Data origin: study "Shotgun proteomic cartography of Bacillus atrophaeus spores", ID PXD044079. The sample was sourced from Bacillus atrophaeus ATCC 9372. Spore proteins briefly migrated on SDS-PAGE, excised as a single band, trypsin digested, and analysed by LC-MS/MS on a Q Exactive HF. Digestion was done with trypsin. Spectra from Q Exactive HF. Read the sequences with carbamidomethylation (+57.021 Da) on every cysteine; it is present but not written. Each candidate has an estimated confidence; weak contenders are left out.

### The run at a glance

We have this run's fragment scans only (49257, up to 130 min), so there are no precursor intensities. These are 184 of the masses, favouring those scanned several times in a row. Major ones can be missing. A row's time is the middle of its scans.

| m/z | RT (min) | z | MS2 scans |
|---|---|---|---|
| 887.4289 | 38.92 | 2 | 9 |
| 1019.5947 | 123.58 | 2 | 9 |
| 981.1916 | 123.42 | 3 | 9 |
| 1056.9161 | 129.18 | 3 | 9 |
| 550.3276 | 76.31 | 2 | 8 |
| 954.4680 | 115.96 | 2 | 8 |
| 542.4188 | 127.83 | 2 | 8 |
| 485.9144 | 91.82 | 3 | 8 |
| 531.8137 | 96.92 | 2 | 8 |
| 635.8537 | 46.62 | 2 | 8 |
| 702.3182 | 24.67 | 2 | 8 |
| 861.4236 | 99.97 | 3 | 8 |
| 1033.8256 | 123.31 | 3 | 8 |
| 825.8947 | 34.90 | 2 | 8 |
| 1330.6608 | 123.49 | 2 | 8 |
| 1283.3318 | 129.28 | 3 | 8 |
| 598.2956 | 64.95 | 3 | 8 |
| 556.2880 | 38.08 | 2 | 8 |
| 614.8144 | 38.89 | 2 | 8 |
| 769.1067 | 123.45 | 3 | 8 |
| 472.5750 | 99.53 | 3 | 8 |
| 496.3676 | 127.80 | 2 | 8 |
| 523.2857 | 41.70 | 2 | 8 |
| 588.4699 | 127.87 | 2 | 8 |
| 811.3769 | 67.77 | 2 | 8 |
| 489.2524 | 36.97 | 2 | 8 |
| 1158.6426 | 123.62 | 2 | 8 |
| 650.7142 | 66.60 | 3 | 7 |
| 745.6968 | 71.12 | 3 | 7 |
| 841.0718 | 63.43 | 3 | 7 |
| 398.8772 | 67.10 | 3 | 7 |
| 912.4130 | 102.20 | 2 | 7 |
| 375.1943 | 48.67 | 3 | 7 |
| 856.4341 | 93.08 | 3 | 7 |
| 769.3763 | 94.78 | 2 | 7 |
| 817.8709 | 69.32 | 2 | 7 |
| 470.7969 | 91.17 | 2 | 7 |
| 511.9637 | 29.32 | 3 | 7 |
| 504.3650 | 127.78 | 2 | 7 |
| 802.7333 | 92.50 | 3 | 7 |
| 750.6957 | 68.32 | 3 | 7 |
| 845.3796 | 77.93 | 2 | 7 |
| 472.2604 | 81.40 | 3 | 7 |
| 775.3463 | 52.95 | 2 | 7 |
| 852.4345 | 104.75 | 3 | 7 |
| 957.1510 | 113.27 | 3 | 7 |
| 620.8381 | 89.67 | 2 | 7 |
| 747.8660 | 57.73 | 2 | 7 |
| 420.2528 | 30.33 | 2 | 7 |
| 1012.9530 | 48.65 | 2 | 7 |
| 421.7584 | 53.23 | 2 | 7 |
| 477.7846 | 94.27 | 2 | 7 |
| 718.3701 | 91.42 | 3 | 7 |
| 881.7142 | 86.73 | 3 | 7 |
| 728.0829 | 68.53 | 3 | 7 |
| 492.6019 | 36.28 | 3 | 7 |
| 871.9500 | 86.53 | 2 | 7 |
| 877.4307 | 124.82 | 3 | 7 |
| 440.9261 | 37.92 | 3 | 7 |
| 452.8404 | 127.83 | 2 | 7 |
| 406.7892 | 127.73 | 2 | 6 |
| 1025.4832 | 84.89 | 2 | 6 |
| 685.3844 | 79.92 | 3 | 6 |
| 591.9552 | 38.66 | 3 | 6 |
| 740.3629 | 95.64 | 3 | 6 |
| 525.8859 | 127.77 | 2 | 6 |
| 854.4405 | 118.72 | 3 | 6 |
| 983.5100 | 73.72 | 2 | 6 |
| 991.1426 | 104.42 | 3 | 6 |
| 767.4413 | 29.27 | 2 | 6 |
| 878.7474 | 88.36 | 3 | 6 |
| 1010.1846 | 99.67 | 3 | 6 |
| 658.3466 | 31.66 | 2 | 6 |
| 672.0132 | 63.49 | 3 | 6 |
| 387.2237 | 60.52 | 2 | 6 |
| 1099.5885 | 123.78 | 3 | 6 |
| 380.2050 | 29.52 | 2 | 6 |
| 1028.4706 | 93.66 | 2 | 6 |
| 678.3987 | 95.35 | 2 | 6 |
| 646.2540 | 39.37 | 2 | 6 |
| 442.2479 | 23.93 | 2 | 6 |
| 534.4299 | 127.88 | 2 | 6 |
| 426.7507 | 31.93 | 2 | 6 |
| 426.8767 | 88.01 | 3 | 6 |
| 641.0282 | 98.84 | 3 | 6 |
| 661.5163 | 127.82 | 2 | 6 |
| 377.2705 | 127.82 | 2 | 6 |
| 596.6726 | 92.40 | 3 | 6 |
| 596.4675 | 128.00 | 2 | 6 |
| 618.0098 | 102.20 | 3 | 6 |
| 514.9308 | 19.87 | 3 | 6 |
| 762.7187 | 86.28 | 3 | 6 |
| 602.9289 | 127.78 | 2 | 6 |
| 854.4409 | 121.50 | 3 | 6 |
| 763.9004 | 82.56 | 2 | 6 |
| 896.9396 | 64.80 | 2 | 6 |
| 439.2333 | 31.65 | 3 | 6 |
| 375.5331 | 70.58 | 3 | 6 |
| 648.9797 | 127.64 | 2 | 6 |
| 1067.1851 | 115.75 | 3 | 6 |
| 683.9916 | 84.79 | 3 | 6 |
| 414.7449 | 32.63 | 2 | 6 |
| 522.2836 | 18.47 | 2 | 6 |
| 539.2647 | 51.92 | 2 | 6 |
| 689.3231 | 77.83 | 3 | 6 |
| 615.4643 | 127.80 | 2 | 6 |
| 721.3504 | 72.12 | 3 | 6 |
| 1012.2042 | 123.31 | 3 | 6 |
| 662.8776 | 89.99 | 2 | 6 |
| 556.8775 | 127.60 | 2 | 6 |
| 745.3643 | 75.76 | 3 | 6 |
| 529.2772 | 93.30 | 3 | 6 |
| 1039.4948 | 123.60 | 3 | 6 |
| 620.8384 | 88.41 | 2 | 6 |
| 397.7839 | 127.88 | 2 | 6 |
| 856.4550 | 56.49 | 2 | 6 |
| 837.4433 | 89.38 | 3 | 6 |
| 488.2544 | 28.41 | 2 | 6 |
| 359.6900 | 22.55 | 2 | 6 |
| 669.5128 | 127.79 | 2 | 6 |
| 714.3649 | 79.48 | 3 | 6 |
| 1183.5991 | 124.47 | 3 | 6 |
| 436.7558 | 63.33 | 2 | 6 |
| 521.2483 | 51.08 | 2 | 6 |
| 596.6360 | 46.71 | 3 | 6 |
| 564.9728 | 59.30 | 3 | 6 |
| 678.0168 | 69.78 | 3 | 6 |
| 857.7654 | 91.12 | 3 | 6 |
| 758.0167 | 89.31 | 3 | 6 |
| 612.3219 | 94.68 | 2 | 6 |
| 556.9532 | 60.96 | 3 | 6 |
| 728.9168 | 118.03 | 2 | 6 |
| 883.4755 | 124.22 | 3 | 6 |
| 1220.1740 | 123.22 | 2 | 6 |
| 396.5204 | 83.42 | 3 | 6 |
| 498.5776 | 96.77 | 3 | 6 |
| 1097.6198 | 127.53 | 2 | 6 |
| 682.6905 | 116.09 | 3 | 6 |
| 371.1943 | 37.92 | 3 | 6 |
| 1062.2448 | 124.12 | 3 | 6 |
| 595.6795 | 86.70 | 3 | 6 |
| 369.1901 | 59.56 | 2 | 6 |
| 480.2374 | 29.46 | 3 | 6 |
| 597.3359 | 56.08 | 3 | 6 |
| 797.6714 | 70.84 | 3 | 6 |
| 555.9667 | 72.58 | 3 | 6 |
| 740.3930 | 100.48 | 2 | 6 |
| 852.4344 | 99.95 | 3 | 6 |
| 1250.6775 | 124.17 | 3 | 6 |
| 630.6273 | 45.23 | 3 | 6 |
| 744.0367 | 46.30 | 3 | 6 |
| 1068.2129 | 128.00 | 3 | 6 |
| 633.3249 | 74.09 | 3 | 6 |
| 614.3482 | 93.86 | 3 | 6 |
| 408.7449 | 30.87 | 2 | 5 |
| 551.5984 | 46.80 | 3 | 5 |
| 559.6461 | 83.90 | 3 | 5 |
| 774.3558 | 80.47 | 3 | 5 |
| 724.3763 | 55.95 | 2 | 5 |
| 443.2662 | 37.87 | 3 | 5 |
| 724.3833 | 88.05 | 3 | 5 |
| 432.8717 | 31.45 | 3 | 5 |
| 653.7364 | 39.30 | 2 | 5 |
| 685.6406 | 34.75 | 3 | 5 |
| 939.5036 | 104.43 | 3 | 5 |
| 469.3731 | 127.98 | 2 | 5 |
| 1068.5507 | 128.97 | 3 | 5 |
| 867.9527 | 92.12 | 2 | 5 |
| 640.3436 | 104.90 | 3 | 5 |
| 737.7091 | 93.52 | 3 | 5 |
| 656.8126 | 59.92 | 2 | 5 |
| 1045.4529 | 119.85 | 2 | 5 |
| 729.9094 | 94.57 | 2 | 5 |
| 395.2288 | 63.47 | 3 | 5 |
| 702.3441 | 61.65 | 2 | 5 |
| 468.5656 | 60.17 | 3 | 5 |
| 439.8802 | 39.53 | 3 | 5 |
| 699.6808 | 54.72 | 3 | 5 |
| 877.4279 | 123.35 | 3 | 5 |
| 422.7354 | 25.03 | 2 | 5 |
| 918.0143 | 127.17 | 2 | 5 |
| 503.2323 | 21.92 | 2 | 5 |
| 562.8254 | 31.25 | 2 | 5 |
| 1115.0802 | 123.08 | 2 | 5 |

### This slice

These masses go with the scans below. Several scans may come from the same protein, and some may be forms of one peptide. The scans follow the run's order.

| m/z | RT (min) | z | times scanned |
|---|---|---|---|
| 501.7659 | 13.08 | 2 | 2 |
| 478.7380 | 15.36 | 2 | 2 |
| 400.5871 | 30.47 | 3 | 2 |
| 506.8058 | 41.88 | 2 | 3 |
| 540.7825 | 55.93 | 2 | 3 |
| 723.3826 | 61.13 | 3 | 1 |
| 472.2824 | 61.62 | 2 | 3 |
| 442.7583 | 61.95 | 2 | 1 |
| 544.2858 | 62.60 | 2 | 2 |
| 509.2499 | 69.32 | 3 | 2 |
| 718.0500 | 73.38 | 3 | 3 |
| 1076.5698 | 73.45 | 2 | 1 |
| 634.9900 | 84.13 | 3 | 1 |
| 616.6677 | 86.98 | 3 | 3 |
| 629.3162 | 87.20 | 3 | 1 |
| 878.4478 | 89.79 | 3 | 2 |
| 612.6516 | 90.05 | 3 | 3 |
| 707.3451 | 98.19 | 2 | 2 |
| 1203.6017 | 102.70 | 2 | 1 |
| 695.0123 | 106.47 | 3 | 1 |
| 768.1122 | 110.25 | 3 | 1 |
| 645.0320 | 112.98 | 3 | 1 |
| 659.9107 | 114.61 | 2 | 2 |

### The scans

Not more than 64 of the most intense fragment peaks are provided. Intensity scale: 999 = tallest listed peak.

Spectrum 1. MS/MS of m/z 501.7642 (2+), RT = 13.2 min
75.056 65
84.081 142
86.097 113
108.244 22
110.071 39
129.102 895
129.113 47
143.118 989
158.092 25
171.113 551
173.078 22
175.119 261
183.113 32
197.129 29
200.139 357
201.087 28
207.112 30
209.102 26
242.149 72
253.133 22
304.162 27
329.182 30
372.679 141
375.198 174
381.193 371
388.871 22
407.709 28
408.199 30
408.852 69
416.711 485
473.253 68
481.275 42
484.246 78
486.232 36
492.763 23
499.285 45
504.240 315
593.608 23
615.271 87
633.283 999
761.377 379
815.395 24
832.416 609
Fragment assignments:
175.119: y(1) +R
304.162: y(2) +E
375.198: y(3) +A
504.240: y(4) +E
633.283: y(5) +E
761.377: y(6) +K
381.193: y(6)²⁺
832.416: y(7) +A
416.711: y(7)²⁺
473.253: y(8)²⁺ +I
171.113: b(2) +GI
242.149: b(3) +A
499.285: b(5) +KE
158.092: y(1)-NH3
486.232: y(4)-H2O
615.271: y(5)-H2O
372.679: y(6)-NH3²⁺
815.395: y(7)-NH3
407.709: y(7)-H2O²⁺
408.199: y(7)-NH3²⁺
481.275: b(5)-H2O
143.118: a(2)
492.763: p-H2O²⁺
200.139: int AK
201.087: int EA
329.182: int AKE
84.081: imm. K-NH3
86.097: imm. L/I
129.113: imm. R
Ranking:
1. GIAKEEAER (99%)
Source protein: FeS assembly protein SufD (BATR1942_14265, A0ABM5M137)

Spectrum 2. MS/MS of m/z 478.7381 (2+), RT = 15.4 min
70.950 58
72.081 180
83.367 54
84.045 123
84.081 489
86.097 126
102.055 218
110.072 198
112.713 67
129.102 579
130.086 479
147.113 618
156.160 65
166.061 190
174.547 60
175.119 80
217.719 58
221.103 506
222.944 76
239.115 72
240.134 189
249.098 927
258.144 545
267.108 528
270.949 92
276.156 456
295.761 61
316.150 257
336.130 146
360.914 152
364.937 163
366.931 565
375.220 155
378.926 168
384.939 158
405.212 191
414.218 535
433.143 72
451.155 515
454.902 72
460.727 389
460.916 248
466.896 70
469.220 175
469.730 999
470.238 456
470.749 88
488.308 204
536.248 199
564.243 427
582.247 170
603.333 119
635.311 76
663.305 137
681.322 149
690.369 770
Fragment assignments:
147.113: y(1) +K
276.156: y(2) +E
375.220: y(3) +V
488.308: y(4) +L
603.333: y(5) +D
690.369: y(6) +S
414.218: y(7)²⁺ +H
267.108: b(2) +EH
582.247: b(5) +SDL
681.322: b(6) +V
129.102: y(1)-H2O
130.086: y(1)-NH3
258.144: y(2)-H2O
405.212: y(7)-H2O²⁺
249.098: b(2)-H2O
336.130: b(3)-H2O
451.155: b(4)-H2O
564.243: b(5)-H2O
663.305: b(6)-H2O
102.055: a(1)
239.115: a(2)
469.730: p-H2O²⁺
316.150: int SDL
72.081: imm. V
84.045: imm. E-H2O
84.081: imm. K-NH3
86.097: imm. L/I
110.072: imm. H
Ranking:
1. EHSDLVEK (99%)
Source protein: FeS assembly protein SufD (BATR1942_14265, A0ABM5M137)

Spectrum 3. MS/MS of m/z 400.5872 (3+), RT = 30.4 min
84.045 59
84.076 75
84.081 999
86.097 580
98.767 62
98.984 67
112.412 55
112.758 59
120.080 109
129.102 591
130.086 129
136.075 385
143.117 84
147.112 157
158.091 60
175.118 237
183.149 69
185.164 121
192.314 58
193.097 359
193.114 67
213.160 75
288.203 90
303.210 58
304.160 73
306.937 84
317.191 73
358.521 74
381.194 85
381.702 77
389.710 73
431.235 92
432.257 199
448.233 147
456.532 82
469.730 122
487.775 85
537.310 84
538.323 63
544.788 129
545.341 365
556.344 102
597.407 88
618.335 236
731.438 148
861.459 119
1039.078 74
Fragment assignments:
147.112: y(1) +K
303.210: y(2) +R
432.257: y(3) +E
545.341: y(4) +I
731.438: y(6) +SV
556.344: b(5)
129.102: y(1)-H2O
130.086: y(1)-NH3
120.080: b(2)-H2O²⁺
84.045: imm. E-H2O
84.081: imm. K-NH3
86.097: imm. L/I
Ranking:
1. KQLVSVIERK (99%)
Source protein: FeS assembly protein SufD (BATR1942_14265, A0ABM5M137)

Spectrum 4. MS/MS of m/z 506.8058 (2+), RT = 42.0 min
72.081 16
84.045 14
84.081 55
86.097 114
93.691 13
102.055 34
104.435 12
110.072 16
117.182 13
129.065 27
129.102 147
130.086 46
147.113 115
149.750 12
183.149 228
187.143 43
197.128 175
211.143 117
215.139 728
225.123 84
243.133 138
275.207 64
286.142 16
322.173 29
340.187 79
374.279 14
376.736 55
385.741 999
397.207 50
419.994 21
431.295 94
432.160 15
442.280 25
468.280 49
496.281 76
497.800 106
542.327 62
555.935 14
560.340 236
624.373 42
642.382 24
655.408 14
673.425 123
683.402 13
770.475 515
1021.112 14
Fragment assignments:
147.113: y(1) +K
275.207: y(2) +K
374.279: y(3) +V
431.295: y(4) +G
560.340: y(5) +E
673.425: y(6) +I
770.475: y(7) +P
385.741: y(7)²⁺
442.280: y(8)²⁺ +L
243.133: b(2) +EL
340.187: b(3) +P
129.102: y(1)-H2O
130.086: y(1)-NH3
542.327: y(5)-H2O
655.408: y(6)-H2O
376.736: y(7)-H2O²⁺
225.123: b(2)-H2O
322.173: b(3)-H2O
102.055: a(1)
215.139: a(2)
497.800: p-H2O²⁺
183.149: int LP-CO
211.143: int LP
397.207: int PIEG
624.373: int PIEGVK
72.081: imm. V
84.045: imm. E-H2O
84.081: imm. K-NH3
86.097: imm. L/I
Ranking:
1. ELPIEGVKK (99%)
Source protein: FeS assembly protein SufD (BATR1942_14265, A0ABM5M137)

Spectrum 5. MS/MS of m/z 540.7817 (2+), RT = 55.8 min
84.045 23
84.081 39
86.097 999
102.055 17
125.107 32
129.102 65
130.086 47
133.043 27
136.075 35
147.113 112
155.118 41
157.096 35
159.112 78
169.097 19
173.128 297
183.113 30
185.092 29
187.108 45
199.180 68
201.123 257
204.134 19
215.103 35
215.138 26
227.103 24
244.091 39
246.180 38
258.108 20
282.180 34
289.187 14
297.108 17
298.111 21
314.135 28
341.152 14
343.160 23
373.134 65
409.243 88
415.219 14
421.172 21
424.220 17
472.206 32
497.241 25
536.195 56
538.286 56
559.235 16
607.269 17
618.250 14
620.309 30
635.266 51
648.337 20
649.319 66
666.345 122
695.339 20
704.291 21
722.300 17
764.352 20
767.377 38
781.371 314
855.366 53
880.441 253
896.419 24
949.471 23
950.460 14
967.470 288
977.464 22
Fragment assignments:
147.113: y(1) +K
246.180: y(2) +V
409.243: y(3) +Y
538.286: y(4) +E
666.345: y(5) +Q
781.371: y(6) +D
880.441: y(7) +V
967.470: y(8) +S
201.123: b(2) +LS
415.219: b(4) +VD
129.102: y(1)-H2O
130.086: y(1)-NH3
648.337: y(5)-H2O
649.319: y(5)-NH3
764.352: y(6)-NH3
183.113: b(2)-H2O
282.180: b(3)-H2O
173.128: a(2)
159.112: int SV-CO
169.097: int SV-H2O
187.108: int SV
215.103: int VD
244.091: int DQ
258.108: int QE
343.160: int VDQ
373.134: int DQE
421.172: int QEY
472.206: int VDQE
536.195: int DQEY
84.045: imm. E-H2O
84.081: imm. K-NH3
86.097: imm. L/I
102.055: imm. E
136.075: imm. Y
Ranking:
1. LSVDQEYVK (99%)
Source protein: FeS assembly protein SufD (BATR1942_14265, A0ABM5M137)

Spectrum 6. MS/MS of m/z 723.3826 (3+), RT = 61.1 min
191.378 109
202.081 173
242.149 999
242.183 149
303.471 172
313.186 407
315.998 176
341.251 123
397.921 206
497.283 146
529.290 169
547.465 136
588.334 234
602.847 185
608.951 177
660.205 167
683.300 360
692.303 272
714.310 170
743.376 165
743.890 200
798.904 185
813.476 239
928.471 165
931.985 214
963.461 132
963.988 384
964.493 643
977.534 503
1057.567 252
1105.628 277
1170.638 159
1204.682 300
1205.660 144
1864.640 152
Fragment assignments:
588.334: y(5)
813.476: y(7) +PK
1057.567: y(9) +PM[Oxidation]
529.290: y(9)²⁺
1170.638: y(10) +L
743.376: y(13)²⁺ +AED
928.471: y(16)²⁺ +LEQ
963.988: y(17)²⁺ +A
242.149: b(2) +LQ
313.186: b(3) +A
497.283: y(9)-CH4SO²⁺
798.904: y(14)-NH3²⁺
931.985: y(17)-CH4SO²⁺
964.493: y(17)²⁺ isotope
Ranking:
1. LQALEQAEDLPM[Oxidation]PKPDKTK (90%)
Source protein: FeS assembly protein SufD (BATR1942_14265, A0ABM5M137)

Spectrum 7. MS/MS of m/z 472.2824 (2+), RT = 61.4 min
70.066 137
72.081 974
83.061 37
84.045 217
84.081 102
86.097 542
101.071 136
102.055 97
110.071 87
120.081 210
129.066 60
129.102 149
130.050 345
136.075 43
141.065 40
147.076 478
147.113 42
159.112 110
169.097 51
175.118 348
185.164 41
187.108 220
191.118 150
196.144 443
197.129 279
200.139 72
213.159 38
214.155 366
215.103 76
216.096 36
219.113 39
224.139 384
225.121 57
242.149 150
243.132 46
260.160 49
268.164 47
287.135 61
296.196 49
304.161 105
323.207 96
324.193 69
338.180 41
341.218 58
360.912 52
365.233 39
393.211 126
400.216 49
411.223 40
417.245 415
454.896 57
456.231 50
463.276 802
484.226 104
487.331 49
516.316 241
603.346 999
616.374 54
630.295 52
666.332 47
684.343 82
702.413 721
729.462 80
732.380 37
Fragment assignments:
175.118: y(1) +R
304.161: y(2) +E
417.245: y(3) +I
516.316: y(4) +V
603.346: y(5) +S
702.413: y(6) +V
242.149: b(2) +QL
341.218: b(3) +V
287.135: y(2)-NH3
400.216: y(3)-NH3
224.139: b(2)-H2O
225.121: b(2)-NH3
323.207: b(3)-H2O
324.193: b(3)-NH3
411.223: b(4)-NH3
101.071: a(1)
214.155: a(2)
463.276: p-H2O²⁺
159.112: int VS-CO
169.097: int VS-H2O
185.164: int LV-CO
187.108: int VS
213.159: int LV
243.132: int IE
72.081: imm. V
84.045: imm. E-H2O
86.097: imm. L/I
102.055: imm. E
Ranking:
1. QLVSVIER (99%)
Source protein: FeS assembly protein SufD (BATR1942_14265, A0ABM5M137)

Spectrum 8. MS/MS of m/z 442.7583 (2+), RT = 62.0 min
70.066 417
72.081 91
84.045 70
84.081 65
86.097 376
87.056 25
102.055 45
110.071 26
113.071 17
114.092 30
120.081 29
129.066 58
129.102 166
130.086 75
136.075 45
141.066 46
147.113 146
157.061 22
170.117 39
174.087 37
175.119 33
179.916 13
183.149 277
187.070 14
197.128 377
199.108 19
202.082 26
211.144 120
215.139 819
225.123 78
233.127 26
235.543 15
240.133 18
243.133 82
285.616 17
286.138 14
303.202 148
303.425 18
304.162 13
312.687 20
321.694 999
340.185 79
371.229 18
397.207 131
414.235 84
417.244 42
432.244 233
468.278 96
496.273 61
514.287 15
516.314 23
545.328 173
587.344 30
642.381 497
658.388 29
Compared with scan 4, the neutral mass is about 128.09 Da lighter. The peaks in common include that scan's b(2), b(3) and y(1). Moved by the same mass, divided by the ion's charge: that scan's y(4) to 303.202 (y(3) here), y(5) to 432.244 (y(4) here), y(6) to 545.328 (y(5) here), y(7) to 642.381 (y(6) here), y(7)²⁺ to 321.694 (y(6)²⁺ here).
Fragment assignments:
147.113: y(1) +K
303.202: y(3) +GV
432.244: y(4) +E
545.328: y(5) +I
642.381: y(6) +P
321.694: y(6)²⁺
243.133: b(2) +EL
340.185: b(3) +P
129.102: y(1)-H2O
130.086: y(1)-NH3
414.235: y(4)-H2O
312.687: y(6)-H2O²⁺
225.123: b(2)-H2O
102.055: a(1)
215.139: a(2)
183.149: int LP-CO
187.070: int EG
211.144: int LP
286.138: int EGV
397.207: int PIEG
496.273: int PIEGV
70.066: imm. P
72.081: imm. V
84.045: imm. E-H2O
84.081: imm. K-NH3
86.097: imm. L/I
Ranking:
1. ELPIEGVK (99%)
Source protein: FeS assembly protein SufD (BATR1942_14265, A0ABM5M137)

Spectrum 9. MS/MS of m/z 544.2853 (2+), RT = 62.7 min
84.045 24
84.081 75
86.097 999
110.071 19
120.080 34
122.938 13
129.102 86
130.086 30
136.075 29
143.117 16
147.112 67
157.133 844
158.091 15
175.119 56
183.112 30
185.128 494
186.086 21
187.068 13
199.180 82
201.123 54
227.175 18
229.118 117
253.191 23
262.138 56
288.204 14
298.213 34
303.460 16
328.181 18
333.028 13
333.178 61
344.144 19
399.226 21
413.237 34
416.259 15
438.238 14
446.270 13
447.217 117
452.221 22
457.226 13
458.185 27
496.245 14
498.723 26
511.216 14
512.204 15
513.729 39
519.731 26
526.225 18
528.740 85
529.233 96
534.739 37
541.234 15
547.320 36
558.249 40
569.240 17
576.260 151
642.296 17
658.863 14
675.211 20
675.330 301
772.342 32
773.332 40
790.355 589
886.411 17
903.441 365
Fragment assignments:
147.112: y(1) +K
262.138: y(2) +D
333.178: y(3) +A
447.217: y(4) +N
576.260: y(5) +E
675.330: y(6) +V
790.355: y(7) +D
903.441: y(8) +I
452.221: y(8)²⁺
185.128: b(2) +AL
298.213: b(3) +I
413.237: b(4) +D
129.102: y(1)-H2O
130.086: y(1)-NH3
558.249: y(5)-H2O
772.342: y(7)-H2O
773.332: y(7)-NH3
886.411: y(8)-NH3
157.133: a(2)
158.091: int NA-CO
186.086: int NA
199.180: int LI-CO
201.123: int ID-CO
227.175: int LI
229.118: int ID
344.144: int DVE
457.226: int IDVE
458.185: int DVEN
84.045: imm. E-H2O
84.081: imm. K-NH3
86.097: imm. L/I
Ranking:
1. ALIDVENADK (99%)
Source protein: FeS assembly protein SufD (BATR1942_14265, A0ABM5M137)

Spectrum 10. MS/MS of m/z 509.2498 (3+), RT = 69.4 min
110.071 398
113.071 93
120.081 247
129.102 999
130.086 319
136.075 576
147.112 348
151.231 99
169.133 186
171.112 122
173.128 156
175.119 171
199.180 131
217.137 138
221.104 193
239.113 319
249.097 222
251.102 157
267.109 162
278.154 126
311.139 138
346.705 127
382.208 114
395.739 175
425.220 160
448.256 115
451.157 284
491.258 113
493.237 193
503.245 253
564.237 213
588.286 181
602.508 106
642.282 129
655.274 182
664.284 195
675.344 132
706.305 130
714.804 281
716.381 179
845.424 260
Against scan 2, the neutral mass is about 569.27 Da heavier. Recurring here: scan 2's b(2) and y(1). Shifted by that mass: that scan's y(2) to 845.424 (y(6) here).
Fragment assignments:
147.112: y(1) +K
278.154: y(2) +M
425.220: y(3) +F
588.286: y(4) +Y
716.381: y(5) +K
845.424: y(6) +E
267.109: b(2) +EH
129.102: y(1)-H2O
130.086: y(1)-NH3
249.097: b(2)-H2O
451.157: b(4)-H2O
564.237: b(5)-H2O
239.113: a(2)
503.245: p-H2O³⁺
311.139: int YF
110.071: imm. H
120.081: imm. F
136.075: imm. Y
Ranking:
1. EHSDLVEKYFMK (99%)
Source protein: FeS assembly protein SufD (BATR1942_14265, A0ABM5M137)

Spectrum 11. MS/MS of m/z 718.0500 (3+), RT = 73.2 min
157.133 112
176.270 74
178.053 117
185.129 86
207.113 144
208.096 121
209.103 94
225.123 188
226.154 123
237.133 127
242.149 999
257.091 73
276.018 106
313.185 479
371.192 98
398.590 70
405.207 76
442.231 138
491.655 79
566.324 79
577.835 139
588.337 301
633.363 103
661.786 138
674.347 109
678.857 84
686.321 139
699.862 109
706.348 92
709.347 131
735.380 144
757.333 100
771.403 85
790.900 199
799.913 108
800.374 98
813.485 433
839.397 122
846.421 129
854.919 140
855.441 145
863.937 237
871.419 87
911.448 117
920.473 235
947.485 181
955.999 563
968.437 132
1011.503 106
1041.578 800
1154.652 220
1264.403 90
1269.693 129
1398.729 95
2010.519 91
Relative to scan 6, this peptide measures about 16.00 Da lighter. The peaks in common include scan 6's b(2), b(3), y(5) and y(7). Shifted by that mass, divided by the ion's charge: that scan's y(9) to 1041.578, y(10) to 1154.652, y(13)²⁺ to 735.380, y(16)²⁺ to 920.473, y(17)²⁺ to 955.999.
Fragment assignments:
588.337: y(5)
813.485: y(7) +PK
1041.578: y(9) +PM
1154.652: y(10) +L
577.835: y(10)²⁺
1269.693: y(11) +D
1398.729: y(12) +E
699.862: y(12)²⁺
735.380: y(13)²⁺ +A
863.937: y(15)²⁺ +EQ
920.473: y(16)²⁺ +L
955.999: y(17)²⁺ +A
242.149: b(2) +LQ
313.185: b(3) +A
790.900: y(14)-NH3²⁺
854.919: y(15)-H2O²⁺
855.441: y(15)-NH3²⁺
947.485: y(17)-NH3²⁺
1011.503: y(18)-NH3²⁺
225.123: b(2)-NH3
157.133: int AL-CO
185.129: int AL
226.154: int PK
371.192: int LEQ
442.231: int QALE
Ranking:
1. LQALEQAEDLPMPKPDKTK (99%)
Source protein: FeS assembly protein SufD (BATR1942_14265, A0ABM5M137)

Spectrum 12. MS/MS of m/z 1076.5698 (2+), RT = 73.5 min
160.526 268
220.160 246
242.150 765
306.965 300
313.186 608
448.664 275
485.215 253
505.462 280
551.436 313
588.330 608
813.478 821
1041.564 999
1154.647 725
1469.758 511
Same neutral mass as scan 11, in a different charge state and at about the same time. Recurring here: that scan's b(2), b(3), y(5), y(7), y(9) and y(10).
Fragment assignments:
588.330: y(5)
813.478: y(7) +PK
1041.564: y(9) +PM
1154.647: y(10) +L
1469.758: y(13) +AED
242.150: b(2) +LQ
313.186: b(3) +A
Ranking:
1. LQALEQAEDLPMPKPDKTK (90%)
Source protein: FeS assembly protein SufD (BATR1942_14265, A0ABM5M137)

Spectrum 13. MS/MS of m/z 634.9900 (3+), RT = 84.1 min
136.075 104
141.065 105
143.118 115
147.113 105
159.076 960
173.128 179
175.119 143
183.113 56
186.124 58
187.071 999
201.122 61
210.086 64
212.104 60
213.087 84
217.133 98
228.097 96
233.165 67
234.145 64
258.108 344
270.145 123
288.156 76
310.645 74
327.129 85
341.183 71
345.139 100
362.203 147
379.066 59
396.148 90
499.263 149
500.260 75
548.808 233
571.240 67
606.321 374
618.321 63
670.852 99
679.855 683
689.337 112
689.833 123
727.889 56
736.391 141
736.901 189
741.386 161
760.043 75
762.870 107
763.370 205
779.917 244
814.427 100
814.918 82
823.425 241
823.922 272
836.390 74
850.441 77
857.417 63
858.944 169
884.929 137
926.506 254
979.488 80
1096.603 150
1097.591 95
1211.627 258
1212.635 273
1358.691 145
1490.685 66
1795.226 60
Fragment assignments:
147.113: y(1) +K
234.145: y(2) +S
362.203: y(4) +GA
499.263: y(5) +H
741.386: y(7) +IE
926.506: y(9) +GK
1096.603: y(11) +GI
548.808: y(11)²⁺
1211.627: y(12) +N[Deamidated]
606.321: y(12)²⁺
1358.691: y(13) +F
679.855: y(13)²⁺
736.391: y(14)²⁺ +I
779.917: y(15)²⁺ +S
823.425: y(16)²⁺ +S
858.944: y(17)²⁺ +A
187.071: b(2) +DA
258.108: b(3) +A
345.139: b(4) +S
288.156: y(3)-NH3
670.852: y(13)-H2O²⁺
727.889: y(14)-NH3²⁺
814.427: y(16)-H2O²⁺
814.918: y(16)-NH3²⁺
850.441: y(17)-NH3²⁺
327.129: b(4)-H2O
762.870: b(15)-NH3²⁺
159.076: a(2)
173.128: int SI-CO
183.113: int SI-H2O
186.124: int GK
201.122: int SI
823.922: y(16)²⁺ isotope
1212.635: y(12) isotope
Ranking:
1. DAASSIFN[Deamidated]GIGKIEHGASK (99%)
Source protein: FeS assembly protein SufD (BATR1942_14265, A0ABM5M137)

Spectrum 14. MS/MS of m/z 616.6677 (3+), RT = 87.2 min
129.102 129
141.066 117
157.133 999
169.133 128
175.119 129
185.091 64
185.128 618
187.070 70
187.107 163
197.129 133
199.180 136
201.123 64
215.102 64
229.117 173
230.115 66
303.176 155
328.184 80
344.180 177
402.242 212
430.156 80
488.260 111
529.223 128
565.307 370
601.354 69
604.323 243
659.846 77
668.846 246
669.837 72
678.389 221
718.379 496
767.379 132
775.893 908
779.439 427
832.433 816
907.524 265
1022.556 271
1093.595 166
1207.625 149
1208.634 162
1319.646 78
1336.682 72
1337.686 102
Relative to scan 9, the neutral mass is about 760.43 Da heavier. The peaks in common include that scan's b(2). Shifted by that mass, divided by the ion's charge: that scan's y(1) to 907.524 (y(7) here), y(2) to 1022.556 (y(8) here), y(3) to 1093.595 (y(9) here), y(5) to 1336.682 (y(11) here), y(8)²⁺ to 832.433 (y(14)²⁺ here).
Fragment assignments:
175.119: y(1) +R
303.176: y(2) +Q
402.242: y(3) +V
565.307: y(4) +Y
678.389: y(5) +L
779.439: y(6) +T
907.524: y(7) +K
1022.556: y(8) +D
1093.595: y(9) +A
604.323: y(10)²⁺ +N
1336.682: y(11) +E
668.846: y(11)²⁺
718.379: y(12)²⁺ +V
775.893: y(13)²⁺ +D
832.433: y(14)²⁺ +I
185.128: b(2) +AL
1319.646: y(11)-NH3
767.379: y(13)-NH3²⁺
157.133: a(2)
187.070: int AD
187.107: int DV-CO
201.123: int ID-CO
215.102: int DV
229.117: int ID
328.184: int IDV
430.156: int ENAD
1337.686: y(11) isotope
Ranking:
1. ALIDVENADKTLYVQR (99%)
Source protein: FeS assembly protein SufD (BATR1942_14265, A0ABM5M137)

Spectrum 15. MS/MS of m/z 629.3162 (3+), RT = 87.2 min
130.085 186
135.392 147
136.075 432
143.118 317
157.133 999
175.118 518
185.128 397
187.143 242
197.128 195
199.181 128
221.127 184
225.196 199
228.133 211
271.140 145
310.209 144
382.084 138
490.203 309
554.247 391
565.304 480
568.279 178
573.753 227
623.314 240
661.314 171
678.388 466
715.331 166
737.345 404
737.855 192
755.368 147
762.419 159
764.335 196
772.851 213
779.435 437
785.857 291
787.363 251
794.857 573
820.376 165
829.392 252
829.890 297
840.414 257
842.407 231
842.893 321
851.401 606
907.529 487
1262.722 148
Against scan 14, the neutral mass is about 37.95 Da heavier. Recurring here: scan 14's b(2), y(1), y(4), y(5), y(6) and y(7). Moved by the same mass, divided by the ion's charge: that scan's y(12)²⁺ to 737.345, y(13)²⁺ to 794.857, y(14)²⁺ to 851.401.
Fragment assignments:
175.118: y(1) +R
565.304: y(4) +YVQ
678.388: y(5) +L
779.435: y(6) +T
907.529: y(7) +K
737.345: y(12)²⁺
794.857: y(13)²⁺ +D
851.401: y(14)²⁺ +I
185.128: b(2) +AL
554.247: b(10)²⁺
661.314: b(12)²⁺ +TL
785.857: y(13)-H2O²⁺
842.407: y(14)-H2O²⁺
842.893: y(14)-NH3²⁺
157.133: a(2)
623.314: p-H2O³⁺
228.133: int VQ
136.075: imm. Y
Ranking:
1. ALIDVENADKTLYVQR with a calcium ion in place of two protons (+37.947 Da) (unlocalised) (90%)
Source protein: FeS assembly protein SufD (BATR1942_14265, A0ABM5M137)

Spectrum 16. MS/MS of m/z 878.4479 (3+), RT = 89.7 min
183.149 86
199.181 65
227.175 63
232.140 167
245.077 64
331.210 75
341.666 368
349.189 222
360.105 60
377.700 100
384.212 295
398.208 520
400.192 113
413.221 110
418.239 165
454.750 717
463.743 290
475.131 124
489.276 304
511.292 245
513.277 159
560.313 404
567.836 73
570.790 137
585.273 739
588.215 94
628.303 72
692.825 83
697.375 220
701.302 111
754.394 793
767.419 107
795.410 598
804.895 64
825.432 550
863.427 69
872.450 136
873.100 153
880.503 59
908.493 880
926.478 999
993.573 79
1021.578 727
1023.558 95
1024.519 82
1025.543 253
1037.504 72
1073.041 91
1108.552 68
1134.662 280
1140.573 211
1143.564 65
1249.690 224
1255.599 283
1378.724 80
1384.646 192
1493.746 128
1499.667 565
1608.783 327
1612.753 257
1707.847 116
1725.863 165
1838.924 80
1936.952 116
Fragment assignments:
232.140: y(2) +GR
331.210: y(3) +V
418.239: y(4) +S
489.276: y(5) +A
560.313: y(6) +A
697.375: y(7) +H
349.189: y(7)²⁺
754.394: y(8) +G
377.700: y(8)²⁺
825.432: y(9) +A
413.221: y(9)²⁺
926.478: y(10) +T
463.743: y(10)²⁺
1025.543: y(11) +V
513.277: y(11)²⁺
1140.573: y(12) +D
570.790: y(12)²⁺
1255.599: y(13) +D
628.303: y(13)²⁺
1384.646: y(14) +E
692.825: y(14)²⁺
1499.667: y(15) +D
1612.753: y(16) +I
863.427: y(17)²⁺ +L
1838.924: y(18) +L
400.192: b(4)
585.273: b(6) +AN
341.666: b(7)²⁺ +P
795.410: b(8) +I
398.208: b(8)²⁺
908.493: b(9) +L
454.750: b(9)²⁺
1021.578: b(10) +L
511.292: b(10)²⁺
1134.662: b(11) +I
567.836: b(11)²⁺
1249.690: b(12) +D
1378.724: b(13) +E
1493.746: b(14) +D
1608.783: b(15) +D
804.895: b(15)²⁺
1707.847: b(16) +V
1936.952: b(19) +TAG
1037.504: b(20)²⁺ +H
1108.552: b(22)²⁺ +AA
767.419: a(8)
880.503: a(9)
872.450: p-H2O³⁺
199.181: int IL-CO
227.175: int IL
245.077: int DE
360.105: int DED
475.131: int DEDD
Ranking:
1. ARGDANPILLIDEDDVTAGHAASVGR (99%)
Source protein: FeS assembly protein SufD (BATR1942_14265, A0ABM5M137)

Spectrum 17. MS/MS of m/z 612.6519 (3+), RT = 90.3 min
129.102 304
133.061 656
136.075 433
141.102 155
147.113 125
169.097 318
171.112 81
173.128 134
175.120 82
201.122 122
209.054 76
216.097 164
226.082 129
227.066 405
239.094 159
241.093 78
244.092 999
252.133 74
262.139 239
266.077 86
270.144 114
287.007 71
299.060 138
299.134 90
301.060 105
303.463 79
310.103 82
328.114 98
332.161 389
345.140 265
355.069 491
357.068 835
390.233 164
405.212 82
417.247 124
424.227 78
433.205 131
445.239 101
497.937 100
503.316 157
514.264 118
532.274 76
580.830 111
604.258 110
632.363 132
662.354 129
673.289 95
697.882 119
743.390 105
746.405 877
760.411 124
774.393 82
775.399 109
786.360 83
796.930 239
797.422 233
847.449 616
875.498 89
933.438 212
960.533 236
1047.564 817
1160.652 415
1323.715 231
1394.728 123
Fragment assignments:
147.113: y(1) +K
262.139: y(2) +D
390.233: y(3) +K
503.316: y(4) +L
632.363: y(5) +E
760.411: y(6) +Q
847.449: y(7) +S
424.227: y(7)²⁺
960.533: y(8) +L
1047.564: y(9) +S
1160.652: y(10) +L
580.830: y(10)²⁺
1323.715: y(11) +Y
662.354: y(11)²⁺
1394.728: y(12) +A
697.882: y(12)²⁺
746.405: y(13)²⁺ +P
497.937: y(13)³⁺
796.930: y(14)²⁺ +T
244.092: b(2) +DQ
345.140: b(3) +T
129.102: y(1)-H2O
743.390: y(6)-NH3
226.082: b(2)-H2O
227.066: b(2)-NH3
328.114: b(3)-NH3
216.097: a(2)
141.102: int PA-CO
169.097: int PA
173.128: int LS-CO
201.122: int LS
252.133: int TPA-H2O
270.144: int TPA
332.161: int PAY
433.205: int TPAY
532.274: int PAYLS
136.075: imm. Y
Ranking:
1. DQTPAYLSLSQELKDK (99%)
Source protein: FeS assembly protein SufD (BATR1942_14265, A0ABM5M137)

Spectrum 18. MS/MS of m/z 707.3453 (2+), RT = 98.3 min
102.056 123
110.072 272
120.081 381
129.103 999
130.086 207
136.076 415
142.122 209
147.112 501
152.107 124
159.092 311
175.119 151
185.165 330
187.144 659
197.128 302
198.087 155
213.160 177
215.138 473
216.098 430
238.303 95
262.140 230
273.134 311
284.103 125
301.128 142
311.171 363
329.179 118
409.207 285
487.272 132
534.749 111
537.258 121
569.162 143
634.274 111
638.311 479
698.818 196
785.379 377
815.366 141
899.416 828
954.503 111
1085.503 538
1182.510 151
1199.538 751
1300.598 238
Fragment assignments:
147.112: y(1) +K
262.140: y(2) +D
409.207: y(3) +F
537.258: y(4) +Q
638.311: y(5) +T
785.379: y(6) +F
899.416: y(7) +N
1085.503: y(8) +W
1199.538: y(9) +N
1300.598: y(10) +T
215.138: b(2) +IT
329.179: b(3) +N
129.103: y(1)-H2O
130.086: y(1)-NH3
534.749: y(8)-NH3²⁺
1182.510: y(9)-NH3
197.128: b(2)-H2O
311.171: b(3)-H2O
187.144: a(2)
698.818: p-NH3²⁺
198.087: int TN-H2O
216.098: int TN
273.134: int NW-CO
301.128: int NW
120.081: imm. F
159.092: imm. W
Ranking:
1. ITNWNFTQFDK (99%)
Source protein: FeS assembly protein SufD (BATR1942_14265, A0ABM5M137)

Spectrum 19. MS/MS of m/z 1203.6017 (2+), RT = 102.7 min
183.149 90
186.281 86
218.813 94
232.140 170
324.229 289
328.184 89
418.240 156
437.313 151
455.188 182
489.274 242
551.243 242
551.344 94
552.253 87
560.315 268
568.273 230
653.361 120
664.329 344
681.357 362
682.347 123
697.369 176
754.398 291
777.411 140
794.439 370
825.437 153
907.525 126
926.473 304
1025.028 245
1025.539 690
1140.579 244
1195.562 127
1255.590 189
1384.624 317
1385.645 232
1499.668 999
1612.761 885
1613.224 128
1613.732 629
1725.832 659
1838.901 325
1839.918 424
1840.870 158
Compared with scan 16, this peptide measures about 227.13 Da lighter. Shared peaks include that scan's y(10), y(11), y(12), y(13), y(14), y(15), y(16) and y(18). Moved by the same mass: that scan's b(8) to 568.273 (b(6) here), b(9) to 681.357 (b(7) here), b(10) to 794.439 (b(8) here), b(11) to 907.525 (b(9) here).
Fragment assignments:
232.140: y(2) +GR
418.240: y(4) +SV
489.274: y(5) +A
560.315: y(6) +A
697.369: y(7) +H
754.398: y(8) +G
825.437: y(9) +A
926.473: y(10) +T
1025.539: y(11) +V
1140.579: y(12) +D
1255.590: y(13) +D
1384.624: y(14) +E
1499.668: y(15) +D
1612.761: y(16) +I
1725.832: y(17) +L
1838.901: y(18) +L
1025.028: y(20)²⁺ +PI
455.188: b(5)
568.273: b(6) +I
681.357: b(7) +L
794.439: b(8) +L
907.525: b(9) +I
551.243: b(6)-NH3
664.329: b(7)-NH3
777.411: b(8)-NH3
653.361: a(7)
324.229: int PIL
437.313: int PILL
1839.918: y(18) isotope
Ranking:
1. GDANPILLIDEDDVTAGHAASVGR (99%)
Source protein: FeS assembly protein SufD (BATR1942_14265, A0ABM5M137)

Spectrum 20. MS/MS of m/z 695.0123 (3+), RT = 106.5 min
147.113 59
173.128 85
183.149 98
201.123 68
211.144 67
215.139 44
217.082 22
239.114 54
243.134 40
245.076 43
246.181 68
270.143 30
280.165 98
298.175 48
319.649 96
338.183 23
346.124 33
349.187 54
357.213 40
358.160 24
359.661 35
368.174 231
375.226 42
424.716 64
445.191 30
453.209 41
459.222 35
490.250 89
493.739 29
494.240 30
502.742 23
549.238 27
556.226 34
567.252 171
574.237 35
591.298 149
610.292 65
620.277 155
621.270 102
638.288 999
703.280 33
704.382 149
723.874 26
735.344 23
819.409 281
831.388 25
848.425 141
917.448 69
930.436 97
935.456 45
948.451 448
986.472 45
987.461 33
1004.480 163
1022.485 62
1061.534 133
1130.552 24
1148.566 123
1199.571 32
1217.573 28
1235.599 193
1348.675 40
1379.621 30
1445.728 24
Fragment assignments:
147.113: y(1) +K
246.181: y(2) +V
375.226: y(3) +E
490.250: y(4) +D
591.298: y(5) +T
704.382: y(6) +L
819.409: y(7) +D
948.451: y(8) +E
1061.534: y(9) +L
1148.566: y(10) +S
1235.599: y(11) +S
1348.675: y(12) +L
1445.728: y(13) +P
239.114: b(2) +HT
338.183: b(3) +V
453.209: b(4) +D
567.252: b(5) +N
638.288: b(6) +A
319.649: b(6)²⁺
735.344: b(7) +P
368.174: b(7)²⁺
848.425: b(8) +L
424.716: b(8)²⁺
935.456: b(9) +S
1022.485: b(10) +S
357.213: y(3)-H2O
930.436: y(8)-H2O
1130.552: y(10)-H2O
549.238: b(5)-H2O
620.277: b(6)-H2O
359.661: b(7)-NH3²⁺
917.448: b(9)-H2O
459.222: b(9)-H2O²⁺
1004.480: b(10)-H2O
502.742: b(10)-H2O²⁺
610.292: a(6)
173.128: int TV-CO
183.149: int PL-CO
201.123: int TV
211.144: int PL
215.139: int LT
217.082: int TD
243.134: int LE
245.076: int ED
280.165: int PLS-H2O
298.175: int PLS
346.124: int TDE
358.160: int LED
445.191: int SLED
Ranking:
1. HTVDNAPLSSLEDLTDEVK (99%)
Source protein: FeS assembly protein SufD (BATR1942_14265, A0ABM5M137)

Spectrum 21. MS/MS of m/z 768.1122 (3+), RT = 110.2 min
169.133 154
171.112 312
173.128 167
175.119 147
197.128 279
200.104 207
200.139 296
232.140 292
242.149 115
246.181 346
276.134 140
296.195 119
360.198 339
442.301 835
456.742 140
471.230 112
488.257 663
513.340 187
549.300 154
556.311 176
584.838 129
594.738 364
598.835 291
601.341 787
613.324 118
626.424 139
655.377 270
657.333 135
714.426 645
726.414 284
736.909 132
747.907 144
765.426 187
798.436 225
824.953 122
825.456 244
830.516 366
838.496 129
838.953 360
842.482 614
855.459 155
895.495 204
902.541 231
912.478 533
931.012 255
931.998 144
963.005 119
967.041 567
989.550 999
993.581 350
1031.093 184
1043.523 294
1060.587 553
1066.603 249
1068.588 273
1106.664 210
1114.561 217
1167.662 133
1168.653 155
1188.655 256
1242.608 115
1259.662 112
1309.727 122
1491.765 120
Against scan 1, this peptide measures about 1299.80 Da heavier. Recurring here: scan 1's b(2) and b(3). Moved by the same mass, divided by the ion's charge: that scan's y(6)²⁺ to 1031.093 (y(18)²⁺ here), y(7)²⁺ to 1066.603 (y(19)²⁺ here).
Fragment assignments:
246.181: y(2) +VK
173.128: y(3)²⁺ +V
442.301: y(4) +P
513.340: y(5) +A
626.424: y(6) +L
830.516: y(8) +GF
993.581: y(9) +Y
1106.664: y(10) +I
967.041: y(17)²⁺
1031.093: y(18)²⁺ +K
1066.603: y(19)²⁺ +A
171.112: b(2) +GI
242.149: b(3) +A
549.300: b(10)²⁺
598.835: b(11)²⁺ +V
655.377: b(12)²⁺ +I
736.909: b(13)²⁺ +Y
765.426: b(14)²⁺ +G
838.953: b(15)²⁺ +F
895.495: b(16)²⁺ +L
931.012: b(17)²⁺ +A
296.195: int PVV
Ranking:
1. GIAKEEAERLVIYGFLAPVVK (99%)
Source protein: FeS assembly protein SufD (BATR1942_14265, A0ABM5M137)
Another precursor seems to contribute: AGAKVEGIEGMAQAFQLIQQGR (3+), giving y(1) 175.119, b(3) 200.104, y(2) 232.140, y(3) 360.198, y(4) 488.257, b(6) 556.311, y(5) 601.341, y(6) 714.426, b(8) 726.414, y(7) 842.482, b(9) 855.459, b(10) 912.478, y(8) 989.550, b(11) 1043.523, y(9) 1060.587, b(12) 1114.561, y(10) 1188.655, b(13) 1242.608

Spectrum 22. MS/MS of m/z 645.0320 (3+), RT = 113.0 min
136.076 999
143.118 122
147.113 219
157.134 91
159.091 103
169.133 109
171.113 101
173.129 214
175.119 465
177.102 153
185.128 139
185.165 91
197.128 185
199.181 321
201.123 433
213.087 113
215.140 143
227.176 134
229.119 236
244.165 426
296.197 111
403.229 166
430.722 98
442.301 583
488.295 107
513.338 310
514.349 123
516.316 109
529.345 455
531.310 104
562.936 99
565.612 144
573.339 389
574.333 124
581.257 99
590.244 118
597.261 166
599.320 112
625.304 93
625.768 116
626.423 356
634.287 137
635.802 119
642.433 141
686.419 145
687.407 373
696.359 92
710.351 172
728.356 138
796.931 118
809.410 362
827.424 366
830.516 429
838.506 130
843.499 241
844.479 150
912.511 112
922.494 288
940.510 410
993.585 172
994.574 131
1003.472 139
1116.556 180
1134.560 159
Relative to scan 21, this peptide measures about 369.24 Da lighter. Shared peaks include that scan's y(3)²⁺, y(4), y(5), y(6), y(8) and y(9).
Fragment assignments:
147.113: y(1) +K
173.129: y(3)²⁺ +VV
442.301: y(4) +P
513.338: y(5) +A
626.423: y(6) +L
830.516: y(8) +GF
993.585: y(9) +Y
728.356: b(6)
827.424: b(7) +V
940.510: b(8) +I
597.261: b(5)-H2O
710.351: b(6)-H2O
809.410: b(7)-H2O
922.494: b(8)-H2O
912.511: a(8)
296.197: int PVV
136.076: imm. Y
Ranking:
1. EEAERLVIYGFLAPVVK (99%)
Source protein: FeS assembly protein SufD (BATR1942_14265, A0ABM5M137)

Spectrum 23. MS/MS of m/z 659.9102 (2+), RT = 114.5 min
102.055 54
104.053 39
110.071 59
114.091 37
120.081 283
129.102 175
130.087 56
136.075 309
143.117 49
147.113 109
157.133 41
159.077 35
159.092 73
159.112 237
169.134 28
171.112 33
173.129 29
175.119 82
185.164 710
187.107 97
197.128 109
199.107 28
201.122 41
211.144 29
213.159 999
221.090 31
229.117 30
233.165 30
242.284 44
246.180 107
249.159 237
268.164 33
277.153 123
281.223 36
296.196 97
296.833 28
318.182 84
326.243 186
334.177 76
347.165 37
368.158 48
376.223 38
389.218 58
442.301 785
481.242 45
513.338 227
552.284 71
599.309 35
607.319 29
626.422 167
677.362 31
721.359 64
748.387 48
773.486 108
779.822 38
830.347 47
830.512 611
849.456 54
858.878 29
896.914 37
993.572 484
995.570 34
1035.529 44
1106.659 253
Relative to scan 22, the neutral mass is about 614.27 Da lighter. Shared peaks include that scan's y(1), y(4), y(5), y(6), y(8) and y(9). Moved by the same mass: that scan's b(7) to 213.159 (b(2) here), b(8) to 326.243 (b(3) here).
Fragment assignments:
147.113: y(1) +K
246.180: y(2) +V
442.301: y(4) +PV
513.338: y(5) +A
626.422: y(6) +L
773.486: y(7) +F
830.512: y(8) +G
993.572: y(9) +Y
1106.659: y(10) +I
213.159: b(2) +LV
326.243: b(3) +I
129.102: y(1)-H2O
130.087: y(1)-NH3
185.164: a(2)
169.134: int PV-CO
197.128: int PV
221.090: int YG
249.159: int IY-CO
268.164: int APV
277.153: int IY
296.196: int PVV
318.182: int GFL
334.177: int IYG
368.158: int YGF
376.223: int VIY
389.218: int GFLA
481.242: int IYGF
120.081: imm. F
136.075: imm. Y
Ranking:
1. LVIYGFLAPVVK (99%)
Source protein: FeS assembly protein SufD (BATR1942_14265, A0ABM5M137)

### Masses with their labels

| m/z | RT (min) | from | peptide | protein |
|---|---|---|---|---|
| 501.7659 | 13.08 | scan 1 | GIAKEEAER | FeS assembly protein SufD (A0ABM5M137) |
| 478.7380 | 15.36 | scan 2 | EHSDLVEK | FeS assembly protein SufD (A0ABM5M137) |
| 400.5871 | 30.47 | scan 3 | KQLVSVIERK | FeS assembly protein SufD (A0ABM5M137) |
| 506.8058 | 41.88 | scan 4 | ELPIEGVKK | FeS assembly protein SufD (A0ABM5M137) |
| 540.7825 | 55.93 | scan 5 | LSVDQEYVK | FeS assembly protein SufD (A0ABM5M137) |
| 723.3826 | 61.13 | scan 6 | LQALEQAEDLPM[Oxidation]PKPDKTK | FeS assembly protein SufD (A0ABM5M137) |
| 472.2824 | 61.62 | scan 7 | QLVSVIER | FeS assembly protein SufD (A0ABM5M137) |
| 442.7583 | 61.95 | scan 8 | ELPIEGVK | FeS assembly protein SufD (A0ABM5M137) |
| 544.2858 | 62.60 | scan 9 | ALIDVENADK | FeS assembly protein SufD (A0ABM5M137) |
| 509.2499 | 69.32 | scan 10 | EHSDLVEKYFMK | FeS assembly protein SufD (A0ABM5M137) |
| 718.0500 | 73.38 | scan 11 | LQALEQAEDLPMPKPDKTK | FeS assembly protein SufD (A0ABM5M137) |
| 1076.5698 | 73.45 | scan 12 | LQALEQAEDLPMPKPDKTK | FeS assembly protein SufD (A0ABM5M137) |
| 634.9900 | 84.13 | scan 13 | DAASSIFN[Deamidated]GIGKIEHGASK | FeS assembly protein SufD (A0ABM5M137) |
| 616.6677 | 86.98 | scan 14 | ALIDVENADKTLYVQR | FeS assembly protein SufD (A0ABM5M137) |
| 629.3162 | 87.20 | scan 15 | ALIDVENADKTLYVQR and a calcium ion in place of two protons (+37.947 Da), position not fixed by the fragments | FeS assembly protein SufD (A0ABM5M137) |
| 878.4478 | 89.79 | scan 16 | ARGDANPILLIDEDDVTAGHAASVGR | FeS assembly protein SufD (A0ABM5M137) |
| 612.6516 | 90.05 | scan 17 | DQTPAYLSLSQELKDK | FeS assembly protein SufD (A0ABM5M137) |
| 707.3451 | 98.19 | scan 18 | ITNWNFTQFDK | FeS assembly protein SufD (A0ABM5M137) |
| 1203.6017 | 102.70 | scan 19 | GDANPILLIDEDDVTAGHAASVGR | FeS assembly protein SufD (A0ABM5M137) |
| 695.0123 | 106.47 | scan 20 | HTVDNAPLSSLEDLTDEVK | FeS assembly protein SufD (A0ABM5M137) |
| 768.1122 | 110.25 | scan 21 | GIAKEEAERLVIYGFLAPVVK | FeS assembly protein SufD (A0ABM5M137) |
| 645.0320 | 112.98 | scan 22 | EEAERLVIYGFLAPVVK | FeS assembly protein SufD (A0ABM5M137) |
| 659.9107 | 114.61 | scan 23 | LVIYGFLAPVVK | FeS assembly protein SufD (A0ABM5M137) |

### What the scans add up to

- Scans 1, 2, 3, 4, 5, 6, 7, 8, 9, 10, 11, 12, 13, 14, 15, 16, 17, 18, 19, 20, 21, 22 and 23: 20 peptides of FeS assembly protein SufD (BATR1942_14265, A0ABM5M137). These scans cover residues 7-15, 32-112, 125-136, 325-343, 359-384 and 397-435 of its 437 residues.